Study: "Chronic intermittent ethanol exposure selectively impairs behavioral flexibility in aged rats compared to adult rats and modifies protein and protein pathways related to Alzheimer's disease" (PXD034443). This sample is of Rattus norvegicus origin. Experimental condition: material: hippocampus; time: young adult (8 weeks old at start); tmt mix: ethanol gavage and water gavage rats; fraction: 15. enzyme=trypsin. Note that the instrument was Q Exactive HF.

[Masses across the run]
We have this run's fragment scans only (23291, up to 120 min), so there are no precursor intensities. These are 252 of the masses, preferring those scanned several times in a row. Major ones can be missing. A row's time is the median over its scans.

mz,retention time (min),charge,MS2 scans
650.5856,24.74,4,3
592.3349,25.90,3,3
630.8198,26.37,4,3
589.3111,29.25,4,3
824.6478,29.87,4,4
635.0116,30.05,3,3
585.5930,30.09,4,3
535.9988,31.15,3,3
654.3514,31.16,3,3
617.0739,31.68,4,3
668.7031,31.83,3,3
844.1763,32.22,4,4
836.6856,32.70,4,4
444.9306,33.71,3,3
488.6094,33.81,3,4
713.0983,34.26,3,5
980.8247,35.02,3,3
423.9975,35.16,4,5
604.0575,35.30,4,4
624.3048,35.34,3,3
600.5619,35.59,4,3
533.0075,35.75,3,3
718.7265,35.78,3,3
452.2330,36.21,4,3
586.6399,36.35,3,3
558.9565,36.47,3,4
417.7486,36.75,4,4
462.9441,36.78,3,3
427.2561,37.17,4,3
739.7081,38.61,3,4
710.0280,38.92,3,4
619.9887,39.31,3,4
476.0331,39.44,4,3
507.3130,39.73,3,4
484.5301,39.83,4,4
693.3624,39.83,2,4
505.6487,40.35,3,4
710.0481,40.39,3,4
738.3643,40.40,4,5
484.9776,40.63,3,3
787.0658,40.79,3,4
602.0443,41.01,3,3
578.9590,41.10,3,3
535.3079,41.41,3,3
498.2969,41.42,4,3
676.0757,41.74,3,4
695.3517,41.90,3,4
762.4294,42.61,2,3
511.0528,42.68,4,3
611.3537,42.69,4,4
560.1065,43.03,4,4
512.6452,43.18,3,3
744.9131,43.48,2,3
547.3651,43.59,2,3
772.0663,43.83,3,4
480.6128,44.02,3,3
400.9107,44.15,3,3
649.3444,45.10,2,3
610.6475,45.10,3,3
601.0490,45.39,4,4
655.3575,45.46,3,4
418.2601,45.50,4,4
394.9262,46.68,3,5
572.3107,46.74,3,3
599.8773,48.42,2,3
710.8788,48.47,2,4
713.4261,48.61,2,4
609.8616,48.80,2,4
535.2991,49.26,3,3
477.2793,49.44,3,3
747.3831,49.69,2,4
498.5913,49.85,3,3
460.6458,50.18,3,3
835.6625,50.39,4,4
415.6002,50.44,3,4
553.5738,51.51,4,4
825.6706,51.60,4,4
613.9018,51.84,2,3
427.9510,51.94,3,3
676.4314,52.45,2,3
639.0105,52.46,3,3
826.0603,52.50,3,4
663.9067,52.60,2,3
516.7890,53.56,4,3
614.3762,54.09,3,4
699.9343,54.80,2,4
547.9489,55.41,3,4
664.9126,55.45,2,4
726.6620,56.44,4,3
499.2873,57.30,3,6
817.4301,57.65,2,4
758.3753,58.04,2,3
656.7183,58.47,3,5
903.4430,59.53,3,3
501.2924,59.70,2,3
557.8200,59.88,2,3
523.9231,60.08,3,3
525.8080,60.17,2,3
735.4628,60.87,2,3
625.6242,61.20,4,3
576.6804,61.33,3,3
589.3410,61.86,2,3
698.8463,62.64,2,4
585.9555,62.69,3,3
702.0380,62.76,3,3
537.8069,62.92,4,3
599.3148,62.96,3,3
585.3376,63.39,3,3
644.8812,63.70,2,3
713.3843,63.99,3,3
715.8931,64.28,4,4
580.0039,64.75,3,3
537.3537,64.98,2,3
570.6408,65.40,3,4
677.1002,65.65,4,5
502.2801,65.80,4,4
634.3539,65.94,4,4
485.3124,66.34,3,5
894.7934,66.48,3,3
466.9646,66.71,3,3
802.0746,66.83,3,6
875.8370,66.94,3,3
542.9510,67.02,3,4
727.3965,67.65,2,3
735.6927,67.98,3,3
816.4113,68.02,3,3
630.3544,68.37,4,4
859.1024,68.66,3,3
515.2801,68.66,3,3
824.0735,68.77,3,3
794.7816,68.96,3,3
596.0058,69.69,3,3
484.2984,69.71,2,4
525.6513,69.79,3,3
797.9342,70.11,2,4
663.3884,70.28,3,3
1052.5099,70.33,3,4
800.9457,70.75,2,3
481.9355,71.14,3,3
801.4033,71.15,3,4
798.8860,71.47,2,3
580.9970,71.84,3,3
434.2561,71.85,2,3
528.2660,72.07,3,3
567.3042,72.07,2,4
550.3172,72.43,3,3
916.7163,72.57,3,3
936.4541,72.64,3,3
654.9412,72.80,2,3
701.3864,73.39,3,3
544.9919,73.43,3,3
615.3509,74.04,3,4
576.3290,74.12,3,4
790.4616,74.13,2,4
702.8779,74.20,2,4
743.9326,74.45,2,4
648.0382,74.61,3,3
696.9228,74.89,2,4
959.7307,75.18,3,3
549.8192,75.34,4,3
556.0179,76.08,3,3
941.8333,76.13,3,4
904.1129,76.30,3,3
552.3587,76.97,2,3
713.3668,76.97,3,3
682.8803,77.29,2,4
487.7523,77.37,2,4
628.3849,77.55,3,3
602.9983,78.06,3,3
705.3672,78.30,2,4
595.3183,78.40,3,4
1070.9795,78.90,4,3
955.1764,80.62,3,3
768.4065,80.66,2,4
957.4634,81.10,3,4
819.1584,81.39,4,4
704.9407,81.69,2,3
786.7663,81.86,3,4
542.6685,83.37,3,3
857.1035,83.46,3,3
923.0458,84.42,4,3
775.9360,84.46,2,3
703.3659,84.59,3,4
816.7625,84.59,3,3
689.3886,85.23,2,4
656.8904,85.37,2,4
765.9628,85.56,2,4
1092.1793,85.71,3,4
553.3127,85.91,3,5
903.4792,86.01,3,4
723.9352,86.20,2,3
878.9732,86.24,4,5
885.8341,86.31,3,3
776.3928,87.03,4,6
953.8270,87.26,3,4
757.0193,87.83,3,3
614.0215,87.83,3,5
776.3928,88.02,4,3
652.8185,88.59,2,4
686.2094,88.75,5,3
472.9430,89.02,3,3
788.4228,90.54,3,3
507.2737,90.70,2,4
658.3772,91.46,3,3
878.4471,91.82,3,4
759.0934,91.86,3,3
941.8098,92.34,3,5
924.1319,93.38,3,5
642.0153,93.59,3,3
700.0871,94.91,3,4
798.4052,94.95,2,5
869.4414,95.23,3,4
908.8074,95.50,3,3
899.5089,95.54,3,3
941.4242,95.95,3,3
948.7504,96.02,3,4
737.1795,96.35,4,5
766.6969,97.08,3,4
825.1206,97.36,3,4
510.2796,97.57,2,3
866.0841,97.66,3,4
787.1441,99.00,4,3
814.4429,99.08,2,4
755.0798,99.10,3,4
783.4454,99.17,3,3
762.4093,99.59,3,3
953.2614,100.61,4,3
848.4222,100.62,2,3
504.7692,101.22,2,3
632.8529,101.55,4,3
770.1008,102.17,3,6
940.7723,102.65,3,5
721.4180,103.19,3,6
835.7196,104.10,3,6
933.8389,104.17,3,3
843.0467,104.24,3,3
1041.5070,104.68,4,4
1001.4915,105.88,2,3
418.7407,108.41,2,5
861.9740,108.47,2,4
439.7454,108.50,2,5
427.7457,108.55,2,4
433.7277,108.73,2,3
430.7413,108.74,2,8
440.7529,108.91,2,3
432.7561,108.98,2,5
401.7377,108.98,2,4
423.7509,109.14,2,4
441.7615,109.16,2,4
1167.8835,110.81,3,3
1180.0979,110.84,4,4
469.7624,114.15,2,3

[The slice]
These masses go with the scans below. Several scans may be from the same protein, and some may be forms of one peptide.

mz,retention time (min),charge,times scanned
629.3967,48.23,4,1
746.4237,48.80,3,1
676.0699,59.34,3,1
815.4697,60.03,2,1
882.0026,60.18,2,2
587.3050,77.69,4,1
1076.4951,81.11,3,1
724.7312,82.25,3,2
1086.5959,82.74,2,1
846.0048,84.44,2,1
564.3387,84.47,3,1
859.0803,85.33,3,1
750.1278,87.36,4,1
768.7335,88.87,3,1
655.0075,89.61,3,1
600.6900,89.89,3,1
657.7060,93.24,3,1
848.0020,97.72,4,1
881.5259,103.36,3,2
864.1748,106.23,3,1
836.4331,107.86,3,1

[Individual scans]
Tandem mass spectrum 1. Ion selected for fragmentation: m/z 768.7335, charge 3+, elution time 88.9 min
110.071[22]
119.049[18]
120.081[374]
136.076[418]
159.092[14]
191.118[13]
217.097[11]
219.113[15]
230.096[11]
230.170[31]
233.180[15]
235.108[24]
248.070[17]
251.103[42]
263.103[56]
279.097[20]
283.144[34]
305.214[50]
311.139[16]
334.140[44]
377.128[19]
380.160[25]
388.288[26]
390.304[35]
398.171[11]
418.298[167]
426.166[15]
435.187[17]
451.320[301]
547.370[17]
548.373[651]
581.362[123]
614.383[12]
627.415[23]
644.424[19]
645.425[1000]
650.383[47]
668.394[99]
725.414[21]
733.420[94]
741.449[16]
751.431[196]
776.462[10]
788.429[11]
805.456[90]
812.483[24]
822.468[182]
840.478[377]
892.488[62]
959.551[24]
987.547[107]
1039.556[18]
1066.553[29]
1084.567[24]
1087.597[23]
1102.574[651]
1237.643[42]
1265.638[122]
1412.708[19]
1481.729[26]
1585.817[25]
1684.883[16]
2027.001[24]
Annotation: 451.320: y1, 548.373: y2, 645.425: y3, 805.456: y4, 892.488: y5, 1039.556: y6, 418.298: b1, 581.362: b2, 668.394: b3, 840.478: b5, 987.547: b6, 1102.574: b7, 1265.638: b8, 1412.708: b9, 627.415: y3-H2O, 788.429: y4-NH3, 650.383: b3-H2O, 751.431: b4-H2O, 822.468: b5-H2O, 1084.567: b7-H2O, 1481.729: b10-H2O, 390.304: a1, 812.483: a5, 959.551: a6, 1237.643: a8, 191.118: AF-CO internal, 217.097: FS-H2O internal, 219.113: AF internal, 235.108: FS internal, 248.070: SC[+57.0215] internal, 251.103: YS internal, 263.103: FD internal, 279.097: DY internal, 283.144: YF-CO internal, 311.139: YF internal, 334.140: AFD internal, 380.160: YFS-H2O internal, 398.171: YFS internal, 426.166: FDY internal, 435.187: TAFD internal, 120.081: imm(F), 136.076: imm(Y), 305.214: cleaved tag
Ranked matches:
#1 [+304.2071]-IYSTAFDYFSC[+57.0215]PPK[+304.2071], 0.99

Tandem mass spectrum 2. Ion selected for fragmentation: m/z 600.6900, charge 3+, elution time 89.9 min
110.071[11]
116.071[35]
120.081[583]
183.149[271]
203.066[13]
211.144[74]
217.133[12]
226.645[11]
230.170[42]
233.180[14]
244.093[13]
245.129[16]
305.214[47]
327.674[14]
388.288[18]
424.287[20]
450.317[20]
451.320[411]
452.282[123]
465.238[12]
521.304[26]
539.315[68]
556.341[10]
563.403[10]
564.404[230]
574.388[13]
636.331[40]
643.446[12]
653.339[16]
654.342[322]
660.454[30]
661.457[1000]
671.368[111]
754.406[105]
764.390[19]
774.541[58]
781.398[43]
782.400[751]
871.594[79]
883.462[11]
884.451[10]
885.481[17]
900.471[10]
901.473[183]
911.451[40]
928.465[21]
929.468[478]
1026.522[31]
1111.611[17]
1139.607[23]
Annotation: 451.320: y1, 564.404: y2, 661.457: y3, 774.541: y4, 871.594: y5, 452.282: b1, 539.315: b2, 654.342: b3, 782.400: b4, 929.468: b5, 1026.522: b6, 1139.607: b7, 643.446: y3-H2O, 521.304: b2-H2O, 636.331: b3-H2O, 764.390: b4-H2O, 911.451: b5-H2O, 424.287: a1, 754.406: a4, 901.473: a5, 1111.611: a7, 183.149: PL-CO internal, 203.066: SD internal, 211.144: PL internal, 217.133: FP-CO internal, 244.093: DQ internal, 245.129: FP internal, 120.081: imm(F), 305.214: cleaved tag
Ranked matches:
#1 [+304.2071]-FSDQFPLPLK[+304.2071], 0.99

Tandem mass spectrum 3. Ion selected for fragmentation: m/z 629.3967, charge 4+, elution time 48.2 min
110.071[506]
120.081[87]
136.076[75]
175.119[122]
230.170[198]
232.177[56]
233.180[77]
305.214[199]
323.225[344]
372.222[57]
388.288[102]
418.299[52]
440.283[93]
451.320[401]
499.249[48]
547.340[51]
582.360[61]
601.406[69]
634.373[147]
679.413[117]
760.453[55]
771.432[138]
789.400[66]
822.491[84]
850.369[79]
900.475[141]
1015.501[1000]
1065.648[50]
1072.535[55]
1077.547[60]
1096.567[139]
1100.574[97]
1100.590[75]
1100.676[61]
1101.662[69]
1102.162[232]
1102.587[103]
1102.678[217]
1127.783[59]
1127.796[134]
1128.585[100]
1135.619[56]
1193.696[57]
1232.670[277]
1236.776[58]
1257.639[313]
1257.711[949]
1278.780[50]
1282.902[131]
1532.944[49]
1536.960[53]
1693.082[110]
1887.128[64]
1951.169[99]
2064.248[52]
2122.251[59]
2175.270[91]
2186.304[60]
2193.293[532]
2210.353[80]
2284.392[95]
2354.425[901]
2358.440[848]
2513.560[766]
Annotation: 451.320: y1, 822.491: y4, 1135.619: y7, 1232.670: y8, 418.299: b1, 1282.902: b3, 1693.082: b7, 1951.169: b9, 2064.248: b10, 305.214: cleaved tag
Ranked matches:
#1 [+304.2071]-LK[+304.2071]K[+304.2071]PPTDEELK[+304.2071], 0.90

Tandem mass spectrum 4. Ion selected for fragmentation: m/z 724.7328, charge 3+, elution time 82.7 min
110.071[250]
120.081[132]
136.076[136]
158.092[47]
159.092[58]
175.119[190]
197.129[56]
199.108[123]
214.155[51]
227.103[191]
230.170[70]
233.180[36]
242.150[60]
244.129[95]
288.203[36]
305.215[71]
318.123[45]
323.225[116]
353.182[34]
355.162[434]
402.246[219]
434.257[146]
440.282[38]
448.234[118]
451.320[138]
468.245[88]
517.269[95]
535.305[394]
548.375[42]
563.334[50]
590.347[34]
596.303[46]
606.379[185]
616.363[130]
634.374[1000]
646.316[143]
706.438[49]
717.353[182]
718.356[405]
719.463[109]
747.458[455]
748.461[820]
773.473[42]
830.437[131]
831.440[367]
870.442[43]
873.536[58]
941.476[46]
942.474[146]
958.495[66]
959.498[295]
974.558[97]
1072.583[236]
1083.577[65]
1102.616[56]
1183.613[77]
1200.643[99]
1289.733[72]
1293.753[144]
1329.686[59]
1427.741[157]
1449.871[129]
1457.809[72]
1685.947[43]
Annotation: 175.119: y1, 288.203: y2, 402.246: y3, 517.269: y4, 646.316: y5, 717.353: y6, 830.437: y7, 958.495: y8, 434.257: b1, 535.305: b2, 634.374: b3, 747.458: b4, 158.092: y1-NH3, 941.476: y8-NH3, 616.363: b3-H2O, 606.379: a3, 719.463: a4, 355.162: PEQ internal, 468.245: IPEQ internal, 596.303: PEQLQ internal, 305.215: cleaved tag
Ranked matches:
#1 [+304.2071]-ETVIPEQLQIAEDNLR, 0.99

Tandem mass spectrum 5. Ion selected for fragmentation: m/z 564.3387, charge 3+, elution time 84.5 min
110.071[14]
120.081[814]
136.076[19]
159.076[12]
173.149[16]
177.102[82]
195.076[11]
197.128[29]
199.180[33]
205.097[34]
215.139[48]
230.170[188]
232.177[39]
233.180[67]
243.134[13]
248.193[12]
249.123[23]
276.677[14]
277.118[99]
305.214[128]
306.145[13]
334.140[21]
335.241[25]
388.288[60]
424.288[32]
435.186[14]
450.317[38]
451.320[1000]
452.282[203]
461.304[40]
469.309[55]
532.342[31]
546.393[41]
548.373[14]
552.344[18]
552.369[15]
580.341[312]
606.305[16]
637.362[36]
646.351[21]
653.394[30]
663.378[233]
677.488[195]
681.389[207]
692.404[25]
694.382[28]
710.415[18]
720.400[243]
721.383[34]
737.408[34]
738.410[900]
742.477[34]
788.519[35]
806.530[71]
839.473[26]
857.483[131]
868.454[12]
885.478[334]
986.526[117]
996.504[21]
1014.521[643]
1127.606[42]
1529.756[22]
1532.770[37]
Annotation: 451.320: y1, 677.488: y3, 806.530: y4, 452.282: b1, 580.341: b2, 681.389: b3, 738.410: b4, 885.478: b5, 1014.521: b6, 1127.606: b7, 546.393: y2-H2O, 788.519: y4-H2O, 663.378: b3-H2O, 720.400: b4-H2O, 721.383: b4-NH3, 868.454: b5-NH3, 996.504: b6-H2O, 424.288: a1, 552.344: a2, 653.394: a3, 710.415: a4, 857.483: a5, 986.526: a6, 159.076: TG internal, 177.102: GF-CO internal, 205.097: GF internal, 215.139: EI-CO internal, 243.134: EI internal, 249.123: FE-CO internal, 277.118: FE internal, 306.145: TGF internal, 334.140: GFE internal, 435.186: TGFE internal, 120.081: imm(F), 305.214: cleaved tag
Ranked matches:
#1 [+304.2071]-FQTGFEILK[+304.2071], 0.99

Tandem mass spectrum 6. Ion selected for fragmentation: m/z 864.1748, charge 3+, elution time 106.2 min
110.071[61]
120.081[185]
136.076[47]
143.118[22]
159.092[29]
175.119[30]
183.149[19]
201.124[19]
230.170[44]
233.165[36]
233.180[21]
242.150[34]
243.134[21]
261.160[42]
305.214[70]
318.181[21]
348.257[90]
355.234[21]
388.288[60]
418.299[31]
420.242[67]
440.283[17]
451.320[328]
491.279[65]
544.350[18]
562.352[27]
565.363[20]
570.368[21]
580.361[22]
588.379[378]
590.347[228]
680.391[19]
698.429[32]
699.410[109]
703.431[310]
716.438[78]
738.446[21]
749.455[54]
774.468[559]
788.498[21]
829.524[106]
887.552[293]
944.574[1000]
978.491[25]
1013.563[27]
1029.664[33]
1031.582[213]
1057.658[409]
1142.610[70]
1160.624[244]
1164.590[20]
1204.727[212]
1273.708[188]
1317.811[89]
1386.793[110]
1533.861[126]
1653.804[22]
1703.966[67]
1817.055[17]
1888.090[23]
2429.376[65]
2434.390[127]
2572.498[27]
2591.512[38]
Annotation: 451.320: y1, 588.379: y2, 716.438: y3, 829.524: y4, 1031.582: y6, 1160.624: y7, 1273.708: y8, 1386.793: y9, 1533.861: y10, 1703.966: y12, 1817.055: y13, 1888.090: y14, 420.242: b1, 491.279: b2, 590.347: b3, 703.431: b4, 774.468: b5, 887.552: b6, 944.574: b7, 1057.658: b8, 1204.727: b9, 1317.811: b10, 570.368: y2-H2O, 698.429: y3-H2O, 699.410: y3-NH3, 1013.563: y6-H2O, 1142.610: y7-H2O, 562.352: a3, 1029.664: a8, 233.165: IF-CO internal, 242.150: LQ internal, 243.134: IE internal, 261.160: IF internal, 318.181: GIF internal, 355.234: AVIA internal, 110.071: imm(H), 120.081: imm(F), 305.214: cleaved tag
Ranked matches:
#1 [+304.2071]-DAVIALGIFLIESDLQHK[+304.2071], 0.99

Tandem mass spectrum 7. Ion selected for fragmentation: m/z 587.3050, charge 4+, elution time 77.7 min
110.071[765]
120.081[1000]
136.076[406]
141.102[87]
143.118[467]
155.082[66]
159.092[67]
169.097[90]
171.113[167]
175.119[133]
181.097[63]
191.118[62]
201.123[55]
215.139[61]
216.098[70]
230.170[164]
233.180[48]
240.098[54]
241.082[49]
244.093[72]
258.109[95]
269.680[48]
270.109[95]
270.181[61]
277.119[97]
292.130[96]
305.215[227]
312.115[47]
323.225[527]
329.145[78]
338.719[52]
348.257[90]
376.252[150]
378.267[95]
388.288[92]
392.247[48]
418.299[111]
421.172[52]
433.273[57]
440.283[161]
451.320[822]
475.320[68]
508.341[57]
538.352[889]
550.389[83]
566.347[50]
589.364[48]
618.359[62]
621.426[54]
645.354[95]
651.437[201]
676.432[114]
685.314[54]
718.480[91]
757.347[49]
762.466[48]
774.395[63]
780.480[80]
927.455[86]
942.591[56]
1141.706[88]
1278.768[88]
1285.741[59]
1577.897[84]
Annotation: no ion series assigned
Ranked matches: unknown

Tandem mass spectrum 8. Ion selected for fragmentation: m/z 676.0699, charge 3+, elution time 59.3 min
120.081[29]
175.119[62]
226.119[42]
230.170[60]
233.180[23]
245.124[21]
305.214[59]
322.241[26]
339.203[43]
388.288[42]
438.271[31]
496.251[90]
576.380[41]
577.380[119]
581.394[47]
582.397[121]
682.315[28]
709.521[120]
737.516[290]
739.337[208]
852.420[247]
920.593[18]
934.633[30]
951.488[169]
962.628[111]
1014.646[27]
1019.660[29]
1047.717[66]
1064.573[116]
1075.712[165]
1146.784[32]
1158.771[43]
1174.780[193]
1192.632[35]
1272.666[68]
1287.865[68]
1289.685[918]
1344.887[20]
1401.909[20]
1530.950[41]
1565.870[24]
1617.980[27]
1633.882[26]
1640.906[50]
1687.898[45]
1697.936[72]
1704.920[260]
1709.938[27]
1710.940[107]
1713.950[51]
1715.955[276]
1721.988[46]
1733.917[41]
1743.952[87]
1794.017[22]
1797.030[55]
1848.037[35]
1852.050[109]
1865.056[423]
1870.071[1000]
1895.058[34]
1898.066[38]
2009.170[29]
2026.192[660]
Annotation: 175.119: y1, 496.251: y4, 682.315: y6, 739.337: y7, 852.420: y8, 951.488: y9, 1064.573: y10, 1192.632: y11, 1289.685: y12, 737.516: b1, 962.628: b3, 1075.712: b4, 1174.780: b5, 1287.865: b6, 1344.887: b7, 1401.909: b8, 1530.950: b9, 1617.980: b10, 245.124: y2-NH3, 1272.666: y12-NH3, 709.521: a1, 934.633: a3, 1047.717: a4, 1146.784: a5, 2026.192: p, 226.119: PQ internal, 339.203: PQL internal, 438.271: PQLV internal, 120.081: imm(F), 305.214: cleaved tag
Ranked matches:
#1 [+304.2071]-K[+304.2071]PQLVIGGESFSR, 0.99

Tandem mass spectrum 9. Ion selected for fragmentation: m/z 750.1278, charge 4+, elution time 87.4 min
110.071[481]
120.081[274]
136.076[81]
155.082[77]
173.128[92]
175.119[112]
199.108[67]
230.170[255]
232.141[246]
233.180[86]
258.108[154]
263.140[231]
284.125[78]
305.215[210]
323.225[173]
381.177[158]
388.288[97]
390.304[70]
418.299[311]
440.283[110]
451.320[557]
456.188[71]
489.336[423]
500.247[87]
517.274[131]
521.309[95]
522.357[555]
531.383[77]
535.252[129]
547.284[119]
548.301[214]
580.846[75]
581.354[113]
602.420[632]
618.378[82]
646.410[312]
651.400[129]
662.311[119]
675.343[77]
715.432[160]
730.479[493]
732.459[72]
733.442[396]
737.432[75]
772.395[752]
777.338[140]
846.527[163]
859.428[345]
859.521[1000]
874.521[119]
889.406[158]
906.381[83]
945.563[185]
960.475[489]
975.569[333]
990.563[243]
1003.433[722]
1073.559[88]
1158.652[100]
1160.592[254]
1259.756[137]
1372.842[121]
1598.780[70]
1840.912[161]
Annotation: 175.119: y1, 232.141: y2, 547.284: y5, 662.311: y6, 777.338: y7, 906.381: y8, 1003.433: y9, 418.299: b1, 531.383: b2, 646.410: b3, 733.442: b4, 846.527: b5, 975.569: b6, 715.432: b4-H2O, 390.304: a1, 284.125: PGE internal, 381.177: EPPG internal, 535.252: PPGEPG internal, 305.215: cleaved tag
Ranked matches:
#1 [+304.2071]-LLDSLEPPGEPGPSTSIPEN[+0.9840]DTVDGR, 0.99

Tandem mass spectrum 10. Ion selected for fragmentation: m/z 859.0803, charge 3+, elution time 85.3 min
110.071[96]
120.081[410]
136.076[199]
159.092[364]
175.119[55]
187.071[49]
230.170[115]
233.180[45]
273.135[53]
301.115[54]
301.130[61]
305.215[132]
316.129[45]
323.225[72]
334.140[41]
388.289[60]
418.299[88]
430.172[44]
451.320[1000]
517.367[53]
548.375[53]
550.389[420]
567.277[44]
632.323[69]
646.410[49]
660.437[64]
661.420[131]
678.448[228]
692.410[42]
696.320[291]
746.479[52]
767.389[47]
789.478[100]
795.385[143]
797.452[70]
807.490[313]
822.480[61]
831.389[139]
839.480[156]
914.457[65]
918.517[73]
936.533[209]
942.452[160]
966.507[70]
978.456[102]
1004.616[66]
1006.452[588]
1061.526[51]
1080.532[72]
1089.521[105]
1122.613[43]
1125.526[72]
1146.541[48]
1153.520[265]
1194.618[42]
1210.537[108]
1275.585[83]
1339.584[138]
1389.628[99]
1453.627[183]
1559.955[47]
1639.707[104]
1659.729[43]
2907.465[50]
Annotation: 451.320: y1, 550.389: y2, 678.448: y3, 807.490: y4, 936.533: y5, 1122.613: y6, 567.277: b2, 696.320: b3, 1006.452: b5, 1153.520: b6, 1210.537: b7, 1339.584: b8, 1453.627: b9, 1639.707: b10, 660.437: y3-H2O, 661.420: y3-NH3, 789.478: y4-H2O, 918.517: y5-H2O, 632.323: b3-CH4SO, 795.385: b4-CH4SO, 942.452: b5-CH4SO, 1089.521: b6-CH4SO, 1146.541: b7-CH4SO, 1275.585: b8-CH4SO, 1389.628: b9-CH4SO, 978.456: a5, 1125.526: a6, 187.071: GE internal, 273.135: NW-CO internal, 301.115: GEN internal, 301.130: NW internal, 316.129: WE internal, 334.140: FGE internal, 430.172: ENW internal, 120.081: imm(F), 136.076: imm(Y), 159.092: imm(W), 305.215: cleaved tag
Ranked matches:
#1 [+304.2071]-DM[+15.9949]EYFFGENWEEQVK[+304.2071], 0.99

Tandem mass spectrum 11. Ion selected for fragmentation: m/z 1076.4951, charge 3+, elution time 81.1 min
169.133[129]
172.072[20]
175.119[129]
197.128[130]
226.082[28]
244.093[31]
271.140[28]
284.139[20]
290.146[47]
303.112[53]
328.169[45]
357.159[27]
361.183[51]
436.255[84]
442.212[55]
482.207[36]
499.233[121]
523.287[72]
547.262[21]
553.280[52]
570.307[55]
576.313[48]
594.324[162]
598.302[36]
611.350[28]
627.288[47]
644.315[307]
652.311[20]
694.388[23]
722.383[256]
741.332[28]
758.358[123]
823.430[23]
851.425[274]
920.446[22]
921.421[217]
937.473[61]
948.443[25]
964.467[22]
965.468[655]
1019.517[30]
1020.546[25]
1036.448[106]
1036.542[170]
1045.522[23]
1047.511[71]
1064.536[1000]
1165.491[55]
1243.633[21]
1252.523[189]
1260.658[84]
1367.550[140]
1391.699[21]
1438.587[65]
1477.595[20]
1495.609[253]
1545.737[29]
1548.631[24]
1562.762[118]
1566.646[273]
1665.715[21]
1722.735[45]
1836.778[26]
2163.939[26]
Annotation: 175.119: y1, 290.146: y2, 361.183: y3, 547.262: y4, 644.315: y5, 758.358: y6, 921.421: y7, 1036.448: y8, 1165.491: y9, 1252.523: y10, 1367.550: y11, 1438.587: y12, 1495.609: y13, 1566.646: y14, 1665.715: y15, 1722.735: y16, 1836.778: y17, 2163.939: y20, 436.255: b1, 523.287: b2, 594.324: b3, 722.383: b4, 851.425: b5, 965.468: b6, 1064.536: b7, 1260.658: b9, 1391.699: b10, 1562.762: b12, 627.288: y5-NH3, 741.332: y6-NH3, 1477.595: y13-H2O, 1548.631: y14-H2O, 576.313: b3-H2O, 948.443: b6-NH3, 1047.511: b7-NH3, 1243.633: b9-NH3, 1545.737: b12-NH3, 694.388: a4, 823.430: a5, 937.473: a6, 1036.542: a7, 169.133: VP-CO internal, 172.072: NG internal, 197.128: VP internal, 226.082: EN-H2O internal, 244.093: EN internal, 271.140: NGV internal, 284.139: PW internal, 303.112: MNG internal, 328.169: PVM internal, 442.212: PVMN internal, 499.233: PVMNG internal, 598.302: PVMNGV internal
Ranked matches:
#1 [+304.2071]-MSAQENVPVMNGVAGADSEDYNPWADR, 0.99

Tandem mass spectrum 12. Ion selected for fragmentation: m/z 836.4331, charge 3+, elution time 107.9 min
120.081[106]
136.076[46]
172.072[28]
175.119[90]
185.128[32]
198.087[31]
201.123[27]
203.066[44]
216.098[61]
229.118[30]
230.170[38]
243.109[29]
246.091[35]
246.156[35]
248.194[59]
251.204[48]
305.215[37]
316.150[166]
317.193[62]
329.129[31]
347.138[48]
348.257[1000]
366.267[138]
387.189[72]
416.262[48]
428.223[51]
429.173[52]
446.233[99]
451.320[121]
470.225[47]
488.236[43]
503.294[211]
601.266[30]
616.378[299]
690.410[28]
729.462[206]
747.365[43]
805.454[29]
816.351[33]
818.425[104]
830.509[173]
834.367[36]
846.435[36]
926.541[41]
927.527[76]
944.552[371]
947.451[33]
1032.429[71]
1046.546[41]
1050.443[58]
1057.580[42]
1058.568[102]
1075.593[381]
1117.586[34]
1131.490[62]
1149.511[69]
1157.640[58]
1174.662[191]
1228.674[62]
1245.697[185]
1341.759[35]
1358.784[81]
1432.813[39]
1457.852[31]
Annotation: 175.119: y1, 246.156: y2, 317.193: y3, 416.262: y4, 503.294: y5, 616.378: y6, 729.462: y7, 830.509: y8, 944.552: y9, 1075.593: y10, 1174.662: y11, 1245.697: y12, 1358.784: y13, 1457.852: y14, 203.066: b2, 316.150: b3, 387.189: b4, 488.236: b5, 834.367: b8, 1050.443: b10, 1149.511: b11, 926.541: y9-H2O, 927.527: y9-NH3, 1057.580: y10-H2O, 1058.568: y10-NH3, 1157.640: y11-NH3, 1228.674: y12-NH3, 1341.759: y13-NH3, 470.225: b5-H2O, 601.266: b6-H2O, 816.351: b8-H2O, 1032.429: b10-H2O, 1131.490: b11-H2O, 185.128: LA internal, 198.087: NT-H2O internal, 201.123: LS internal, 216.098: NT internal, 229.118: DL internal, 246.091: MN internal, 329.129: TMN-H2O internal, 347.138: TMN internal
Ranked matches:
#1 SDLATMNTSEVLAVMNTLLSVAAR, 0.99

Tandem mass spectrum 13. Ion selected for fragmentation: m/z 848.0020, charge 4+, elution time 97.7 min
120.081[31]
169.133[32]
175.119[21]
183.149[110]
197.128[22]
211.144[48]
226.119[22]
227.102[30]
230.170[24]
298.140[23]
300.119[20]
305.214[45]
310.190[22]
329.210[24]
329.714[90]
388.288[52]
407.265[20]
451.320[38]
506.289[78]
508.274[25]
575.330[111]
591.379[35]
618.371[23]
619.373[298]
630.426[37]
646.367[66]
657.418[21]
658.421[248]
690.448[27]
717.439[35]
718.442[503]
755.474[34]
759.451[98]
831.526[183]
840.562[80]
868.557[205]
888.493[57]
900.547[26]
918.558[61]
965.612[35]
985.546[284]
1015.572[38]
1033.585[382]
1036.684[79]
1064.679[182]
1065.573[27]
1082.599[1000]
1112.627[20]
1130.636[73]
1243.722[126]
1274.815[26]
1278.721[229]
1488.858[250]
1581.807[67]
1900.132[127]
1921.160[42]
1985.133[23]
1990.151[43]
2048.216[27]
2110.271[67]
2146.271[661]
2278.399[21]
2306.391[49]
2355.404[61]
Annotation: 175.119: y1, 575.330: y5, 646.367: y6, 759.451: y7, 888.493: y8, 985.546: y9, 1082.599: y10, 1278.721: y12, 1488.858: y14, 1921.160: y15, 2146.271: y18, 506.289: b2, 619.373: b3, 718.442: b4, 831.526: b5, 918.558: b6, 1033.585: b7, 1130.636: b8, 1243.722: b9, 1065.573: y10-NH3, 900.547: b6-H2O, 1015.572: b7-H2O, 1112.627: b8-H2O, 591.379: a3, 690.448: a4, 169.133: PV-CO internal, 183.149: PI-CO internal, 197.128: PV internal, 211.144: PI internal, 226.119: PGA internal, 227.102: PE internal, 300.119: SDP internal, 407.265: PLPV internal, 508.274: PPELA internal, 658.421: PGAK[+304.2071] internal, 755.474: PGAK[+304.2071]P internal, 868.557: PIPGAK[+304.2071] internal, 120.081: imm(F), 305.214: cleaved tag
Ranked matches:
#1 [+304.2071]-SNLVISDPIPGAK[+304.2071]PLPVPPELAPFVGR, 0.99

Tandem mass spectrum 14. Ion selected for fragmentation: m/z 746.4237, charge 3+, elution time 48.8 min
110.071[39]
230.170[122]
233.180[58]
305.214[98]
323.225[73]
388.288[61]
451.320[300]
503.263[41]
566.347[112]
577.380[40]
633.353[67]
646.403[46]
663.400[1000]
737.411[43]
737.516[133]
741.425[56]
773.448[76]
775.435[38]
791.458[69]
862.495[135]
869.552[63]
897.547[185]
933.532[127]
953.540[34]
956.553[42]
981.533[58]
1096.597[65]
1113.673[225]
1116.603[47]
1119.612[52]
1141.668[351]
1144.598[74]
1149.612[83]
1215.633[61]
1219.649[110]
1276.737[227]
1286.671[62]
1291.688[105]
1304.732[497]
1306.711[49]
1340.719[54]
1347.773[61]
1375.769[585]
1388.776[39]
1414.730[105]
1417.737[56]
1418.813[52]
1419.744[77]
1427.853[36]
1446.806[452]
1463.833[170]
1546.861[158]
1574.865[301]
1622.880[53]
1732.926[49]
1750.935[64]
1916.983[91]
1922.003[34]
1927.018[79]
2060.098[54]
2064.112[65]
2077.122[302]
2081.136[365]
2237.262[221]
Annotation: 451.320: y1, 566.347: y2, 663.400: y3, 791.458: y4, 862.495: y5, 933.532: y6, 1096.597: y7, 1340.719: y9, 737.516: b1, 897.547: b2, 1141.668: b4, 1304.732: b5, 1375.769: b6, 1446.806: b7, 1574.865: b8, 773.448: y4-H2O, 869.552: a2, 1113.673: a4, 1276.737: a5, 1347.773: a6, 1418.813: a7, 1546.861: a8, 2237.262: p, 305.214: cleaved tag
Ranked matches:
#1 [+304.2071]-K[+304.2071]C[+57.0215]PFYAAQPDK[+304.2071], 0.99

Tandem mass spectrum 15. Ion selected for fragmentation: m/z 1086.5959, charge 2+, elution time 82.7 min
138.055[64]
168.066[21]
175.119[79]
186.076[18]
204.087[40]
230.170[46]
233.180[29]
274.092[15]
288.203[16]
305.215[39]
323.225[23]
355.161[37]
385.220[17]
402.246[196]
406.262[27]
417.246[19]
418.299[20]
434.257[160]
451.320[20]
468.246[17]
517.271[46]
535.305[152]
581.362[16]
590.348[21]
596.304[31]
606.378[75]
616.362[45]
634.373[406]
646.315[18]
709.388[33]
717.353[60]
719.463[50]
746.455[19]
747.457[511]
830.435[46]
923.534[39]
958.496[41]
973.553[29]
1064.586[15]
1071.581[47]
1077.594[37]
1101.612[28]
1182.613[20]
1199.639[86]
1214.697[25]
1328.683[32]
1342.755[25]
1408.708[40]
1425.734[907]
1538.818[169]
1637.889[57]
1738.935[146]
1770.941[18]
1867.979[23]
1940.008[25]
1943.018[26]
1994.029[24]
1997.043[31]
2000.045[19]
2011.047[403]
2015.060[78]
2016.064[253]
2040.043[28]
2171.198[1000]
Same neutral mass as scan 4, in a different charge state and at about the same time. The peaks in common include that scan's y1, y2, y3, y4, y5, y6, y7 and y8.
Annotation: 175.119: y1, 288.203: y2, 402.246: y3, 517.271: y4, 646.315: y5, 717.353: y6, 830.435: y7, 958.496: y8, 1071.581: y9, 1199.639: y10, 1328.683: y11, 1425.734: y12, 1538.818: y13, 1637.889: y14, 1738.935: y15, 434.257: b1, 535.305: b2, 634.373: b3, 747.457: b4, 973.553: b6, 1101.612: b7, 1214.697: b8, 1342.755: b9, 1770.941: b13, 385.220: y3-NH3, 1182.613: y10-NH3, 1408.708: y12-NH3, 616.362: b3-H2O, 406.262: a1, 606.378: a3, 719.463: a4, 1077.594: p-H2O^2, 355.161: PEQ internal, 468.246: IPEQ internal, 596.304: PEQLQ internal, 709.388: PEQLQI internal, 305.215: cleaved tag
Ranked matches:
#1 [+304.2071]-ETVIPEQLQIAEDNLR, 0.99

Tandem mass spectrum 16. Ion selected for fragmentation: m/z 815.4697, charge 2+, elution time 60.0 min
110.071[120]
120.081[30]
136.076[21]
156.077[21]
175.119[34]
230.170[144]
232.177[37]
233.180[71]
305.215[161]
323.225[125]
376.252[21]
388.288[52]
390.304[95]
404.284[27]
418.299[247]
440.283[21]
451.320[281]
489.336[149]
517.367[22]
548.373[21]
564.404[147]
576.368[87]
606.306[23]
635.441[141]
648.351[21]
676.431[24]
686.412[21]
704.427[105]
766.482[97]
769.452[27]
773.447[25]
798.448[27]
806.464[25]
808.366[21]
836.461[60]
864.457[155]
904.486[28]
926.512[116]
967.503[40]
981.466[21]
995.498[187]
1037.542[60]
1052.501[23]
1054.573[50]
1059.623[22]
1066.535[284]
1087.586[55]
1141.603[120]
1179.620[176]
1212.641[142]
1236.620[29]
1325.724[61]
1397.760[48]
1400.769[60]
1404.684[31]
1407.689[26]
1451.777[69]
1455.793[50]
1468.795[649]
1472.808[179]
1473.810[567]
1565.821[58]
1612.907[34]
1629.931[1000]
Annotation: 451.320: y1, 564.404: y2, 635.441: y3, 766.482: y4, 926.512: y5, 1054.573: y6, 1141.603: y7, 1212.641: y8, 418.299: b1, 489.336: b2, 576.368: b3, 704.427: b4, 864.457: b5, 995.498: b6, 1066.535: b7, 1179.620: b8, 1037.542: y6-NH3, 686.412: b4-H2O, 390.304: a1, 548.373: a3, 676.431: a4, 836.461: a5, 967.503: a6, 806.464: p-H2O^2, 1629.931: p, 305.215: cleaved tag
Ranked matches:
#1 [+304.2071]-LASQC[+57.0215]MALK[+304.2071], 0.99

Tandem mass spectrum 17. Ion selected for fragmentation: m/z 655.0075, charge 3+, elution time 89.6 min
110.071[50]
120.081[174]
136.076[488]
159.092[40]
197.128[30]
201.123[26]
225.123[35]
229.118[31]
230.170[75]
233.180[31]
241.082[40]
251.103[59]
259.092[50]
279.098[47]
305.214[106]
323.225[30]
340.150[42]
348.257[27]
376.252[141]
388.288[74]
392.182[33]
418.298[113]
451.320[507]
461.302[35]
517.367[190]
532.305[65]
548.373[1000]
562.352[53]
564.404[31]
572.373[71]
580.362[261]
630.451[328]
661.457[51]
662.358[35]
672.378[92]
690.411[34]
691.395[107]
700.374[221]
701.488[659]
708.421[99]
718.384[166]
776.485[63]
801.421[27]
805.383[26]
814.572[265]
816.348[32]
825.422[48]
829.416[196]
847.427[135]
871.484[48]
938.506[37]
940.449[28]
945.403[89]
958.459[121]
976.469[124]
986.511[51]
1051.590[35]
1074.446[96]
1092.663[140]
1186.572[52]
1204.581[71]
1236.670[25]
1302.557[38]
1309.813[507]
Annotation: 451.320: y1, 548.373: y2, 661.457: y3, 776.485: y4, 376.252: b1, 945.403: b5, 1074.446: b6, 1302.557: b8, 532.305: b3-H3PO4, 718.384: b4-H3PO4, 847.427: b5-H3PO4, 976.469: b6-H3PO4, 1204.581: b8-H3PO4, 348.257: a1, 159.092: imm(W), 305.214: cleaved tag
Ranked matches:
#1 [+304.2071]-ASS[+79.9663]WEELDLPK[+304.2071], 0.60
#2 [+304.2071]-AS[+79.9663]SWEELDLPK[+304.2071], 0.35

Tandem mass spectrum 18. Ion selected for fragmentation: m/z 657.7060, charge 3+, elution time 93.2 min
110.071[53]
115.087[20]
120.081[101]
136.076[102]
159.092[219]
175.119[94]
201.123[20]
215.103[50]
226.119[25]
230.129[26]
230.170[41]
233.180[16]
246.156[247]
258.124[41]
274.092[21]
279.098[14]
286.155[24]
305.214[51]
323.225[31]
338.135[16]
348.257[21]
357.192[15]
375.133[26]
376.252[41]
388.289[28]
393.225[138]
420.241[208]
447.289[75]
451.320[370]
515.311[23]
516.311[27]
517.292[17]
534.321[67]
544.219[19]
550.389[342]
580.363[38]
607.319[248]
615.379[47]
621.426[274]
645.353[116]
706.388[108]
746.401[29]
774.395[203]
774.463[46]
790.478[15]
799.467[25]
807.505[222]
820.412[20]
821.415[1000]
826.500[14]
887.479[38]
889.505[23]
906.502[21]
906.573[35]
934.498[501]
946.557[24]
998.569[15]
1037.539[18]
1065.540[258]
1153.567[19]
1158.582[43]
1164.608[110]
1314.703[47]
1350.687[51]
Annotation: 451.320: y1, 550.389: y2, 621.426: y3, 807.505: y4, 906.573: y5, 376.252: b1, 447.289: b2, 607.319: b3, 706.388: b4, 821.415: b5, 934.498: b6, 1065.540: b7, 1164.608: b8, 1350.687: b9, 790.478: y4-NH3, 348.257: a1, 906.502: a6, 1037.539: a7, 215.103: VD internal, 230.129: WA-CO internal, 258.124: WA internal, 286.155: VW internal, 357.192: VWA internal, 375.133: C[+57.0215]VD internal, 159.092: imm(W), 305.214: cleaved tag
Ranked matches:
#1 [+304.2071]-AAC[+57.0215]VDLMVWAVK[+304.2071], 0.99

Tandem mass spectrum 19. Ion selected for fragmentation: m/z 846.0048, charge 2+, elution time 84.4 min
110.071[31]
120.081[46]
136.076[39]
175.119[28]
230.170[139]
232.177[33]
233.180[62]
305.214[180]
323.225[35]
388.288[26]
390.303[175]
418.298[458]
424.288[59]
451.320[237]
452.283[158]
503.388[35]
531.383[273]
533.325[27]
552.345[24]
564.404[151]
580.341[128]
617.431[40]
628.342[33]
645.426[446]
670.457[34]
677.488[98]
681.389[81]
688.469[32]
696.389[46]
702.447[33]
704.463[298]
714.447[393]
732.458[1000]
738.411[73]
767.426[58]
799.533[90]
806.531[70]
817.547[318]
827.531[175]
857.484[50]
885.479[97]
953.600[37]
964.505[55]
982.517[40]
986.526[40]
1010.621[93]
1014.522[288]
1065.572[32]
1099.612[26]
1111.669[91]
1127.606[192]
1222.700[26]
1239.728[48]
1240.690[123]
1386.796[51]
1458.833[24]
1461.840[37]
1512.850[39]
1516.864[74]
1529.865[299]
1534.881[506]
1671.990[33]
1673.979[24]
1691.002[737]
The same neutral mass as scan 5, in a different charge state and at about the same time. Shared peaks include that scan's b3, b4, b5, b6, b7, y1, y3 and y4.
Annotation: 451.320: y1, 564.404: y2, 677.488: y3, 806.531: y4, 953.600: y5, 1010.621: y6, 1111.669: y7, 1239.728: y8, 452.283: b1, 580.341: b2, 681.389: b3, 738.411: b4, 885.479: b5, 1014.522: b6, 1127.606: b7, 1240.690: b8, 424.288: a1, 552.345: a2, 857.484: a5, 986.526: a6, 1099.612: a7, 1691.002: p, 120.081: imm(F), 305.214: cleaved tag
Ranked matches:
#1 [+304.2071]-FQTGFEILK[+304.2071], 0.99

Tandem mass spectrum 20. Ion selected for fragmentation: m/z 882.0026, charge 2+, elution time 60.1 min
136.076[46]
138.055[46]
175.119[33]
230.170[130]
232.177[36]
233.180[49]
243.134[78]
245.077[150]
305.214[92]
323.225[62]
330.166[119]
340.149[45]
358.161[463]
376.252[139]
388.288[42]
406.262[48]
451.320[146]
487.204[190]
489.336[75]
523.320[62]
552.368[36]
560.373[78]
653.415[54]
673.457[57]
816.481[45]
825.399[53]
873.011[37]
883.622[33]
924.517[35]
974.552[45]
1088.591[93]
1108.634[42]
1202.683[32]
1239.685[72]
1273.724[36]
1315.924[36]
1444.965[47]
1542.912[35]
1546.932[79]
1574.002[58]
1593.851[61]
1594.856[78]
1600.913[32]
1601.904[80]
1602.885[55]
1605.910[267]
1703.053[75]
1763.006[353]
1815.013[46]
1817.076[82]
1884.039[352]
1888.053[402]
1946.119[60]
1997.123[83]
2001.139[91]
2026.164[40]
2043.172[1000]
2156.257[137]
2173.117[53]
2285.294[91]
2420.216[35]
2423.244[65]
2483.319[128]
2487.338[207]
Annotation: 451.320: y1, 376.252: b1, 523.320: b2, 873.011: p-H2O^2, 1763.006: p, 305.214: cleaved tag
Ranked matches:
#1 [+304.2071]-AFPSQTAGTFK[+304.2071], 0.90

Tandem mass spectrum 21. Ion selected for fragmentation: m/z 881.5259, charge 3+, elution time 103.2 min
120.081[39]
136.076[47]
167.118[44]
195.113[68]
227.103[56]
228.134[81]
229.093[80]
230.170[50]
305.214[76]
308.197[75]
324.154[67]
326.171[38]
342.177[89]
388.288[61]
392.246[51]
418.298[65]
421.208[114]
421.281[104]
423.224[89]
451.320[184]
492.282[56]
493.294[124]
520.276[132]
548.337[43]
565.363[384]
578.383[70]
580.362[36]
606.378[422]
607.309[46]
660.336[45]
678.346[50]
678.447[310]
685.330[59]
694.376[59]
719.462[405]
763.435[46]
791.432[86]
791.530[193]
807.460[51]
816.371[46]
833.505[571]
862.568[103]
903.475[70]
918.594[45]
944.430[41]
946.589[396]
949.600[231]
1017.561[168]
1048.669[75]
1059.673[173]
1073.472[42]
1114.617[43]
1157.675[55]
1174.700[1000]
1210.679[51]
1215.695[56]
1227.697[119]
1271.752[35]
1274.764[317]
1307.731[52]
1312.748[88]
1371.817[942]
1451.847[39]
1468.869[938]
Annotation: 451.320: y1, 565.363: y2, 678.447: y3, 791.530: y4, 862.568: y5, 949.600: y6, 1048.669: y7, 1274.764: y9, 1371.817: y10, 1468.869: y11, 392.246: b1, 493.294: b2, 606.378: b3, 719.462: b4, 833.505: b5, 946.589: b6, 1059.673: b7, 1174.700: b8, 1271.752: b9, 548.337: y2-NH3, 1451.847: y11-NH3, 1157.675: b8-NH3, 578.383: a3, 918.594: a6, 167.118: PP-CO internal, 195.113: PP internal, 227.103: PE internal, 228.134: IN internal, 324.154: PPE internal, 326.171: LDP internal, 421.208: PPPE internal, 423.224: LDPP internal, 520.276: PPPEV internal, 607.309: PPPEVS internal, 305.214: cleaved tag
Ranked matches:
#1 [+304.2071]-STIINLLDPPPEVSALINK[+304.2071], 0.99

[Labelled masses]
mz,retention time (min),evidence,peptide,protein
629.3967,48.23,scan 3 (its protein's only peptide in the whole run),[+304.2071]-LK[+304.2071]K[+304.2071]PPTDEELK[+304.2071],Dek (rests on one peptide)
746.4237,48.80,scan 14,[+304.2071]-K[+304.2071]C[+57.0215]PFYAAQPDK[+304.2071],Hmox2
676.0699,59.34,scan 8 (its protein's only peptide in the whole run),[+304.2071]-K[+304.2071]PQLVIGGESFSR,Abhd3 (rests on one peptide)
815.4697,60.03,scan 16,[+304.2071]-LASQC[+57.0215]MALK[+304.2071],Zzef1
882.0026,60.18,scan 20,[+304.2071]-AFPSQTAGTFK[+304.2071],Baiap2
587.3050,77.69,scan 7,not assigned,-
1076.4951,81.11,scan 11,[+304.2071]-MSAQENVPVMNGVAGADSEDYNPWADR,Baiap2
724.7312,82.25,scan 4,[+304.2071]-ETVIPEQLQIAEDNLR,Slc44a1
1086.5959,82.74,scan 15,[+304.2071]-ETVIPEQLQIAEDNLR,Slc44a1
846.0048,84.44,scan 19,[+304.2071]-FQTGFEILK[+304.2071],Zzef1
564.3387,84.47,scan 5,[+304.2071]-FQTGFEILK[+304.2071],Zzef1
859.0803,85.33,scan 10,[+304.2071]-DM[+15.9949]EYFFGENWEEQVK[+304.2071],Hmox2
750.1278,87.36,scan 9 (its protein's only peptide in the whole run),[+304.2071]-LLDSLEPPGEPGPSTSIPEN[+0.9840]DTVDGR,Tfg (rests on one peptide)
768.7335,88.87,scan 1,[+304.2071]-IYSTAFDYFSC[+57.0215]PPK[+304.2071],Pi4ka
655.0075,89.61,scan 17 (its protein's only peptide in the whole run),[+304.2071]-ASS[+79.9663]WEELDLPK[+304.2071] (site uncertain),Chat (rests on one peptide)
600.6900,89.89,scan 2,[+304.2071]-FSDQFPLPLK[+304.2071],Tnpo1
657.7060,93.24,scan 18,[+304.2071]-AAC[+57.0215]VDLMVWAVK[+304.2071],Pi4ka
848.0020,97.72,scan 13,[+304.2071]-SNLVISDPIPGAK[+304.2071]PLPVPPELAPFVGR,Baiap2
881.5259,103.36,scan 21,[+304.2071]-STIINLLDPPPEVSALINK[+304.2071],Pi4ka
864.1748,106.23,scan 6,[+304.2071]-DAVIALGIFLIESDLQHK[+304.2071],Pi4ka
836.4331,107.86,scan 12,SDLATMNTSEVLAVMNTLLSVAAR,Zzef1

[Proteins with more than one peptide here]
- Scans 1, 6, 18 and 21: 4 peptides of Phosphatidylinositol 4-kinase alpha (Pi4ka, O08662). These scans cover residues 70-87, 433-444, 860-878 and 1372-1385 of its 2096 residues.
- Scans 5, 12, 16 and 19: 3 peptides of Zinc finger ZZ-type and EF-hand domain containing 1 (Zzef1, D3ZG78). These scans cover residues 919-942, 1217-1225 and 2806-2814 of its 2965 residues.
- Scans 10 and 14: 2 peptides of Heme oxygenase 2 (Hmox2, P23711). These scans cover residues 111-125 and 263-273 of its 315 residues.
- Scans 11, 13 and 20: 3 peptides of BAR/IMD domain-containing adapter protein 2 (Baiap2, Q6GMN2). These scans cover residues 264-317 and 478-488 of its 535 residues.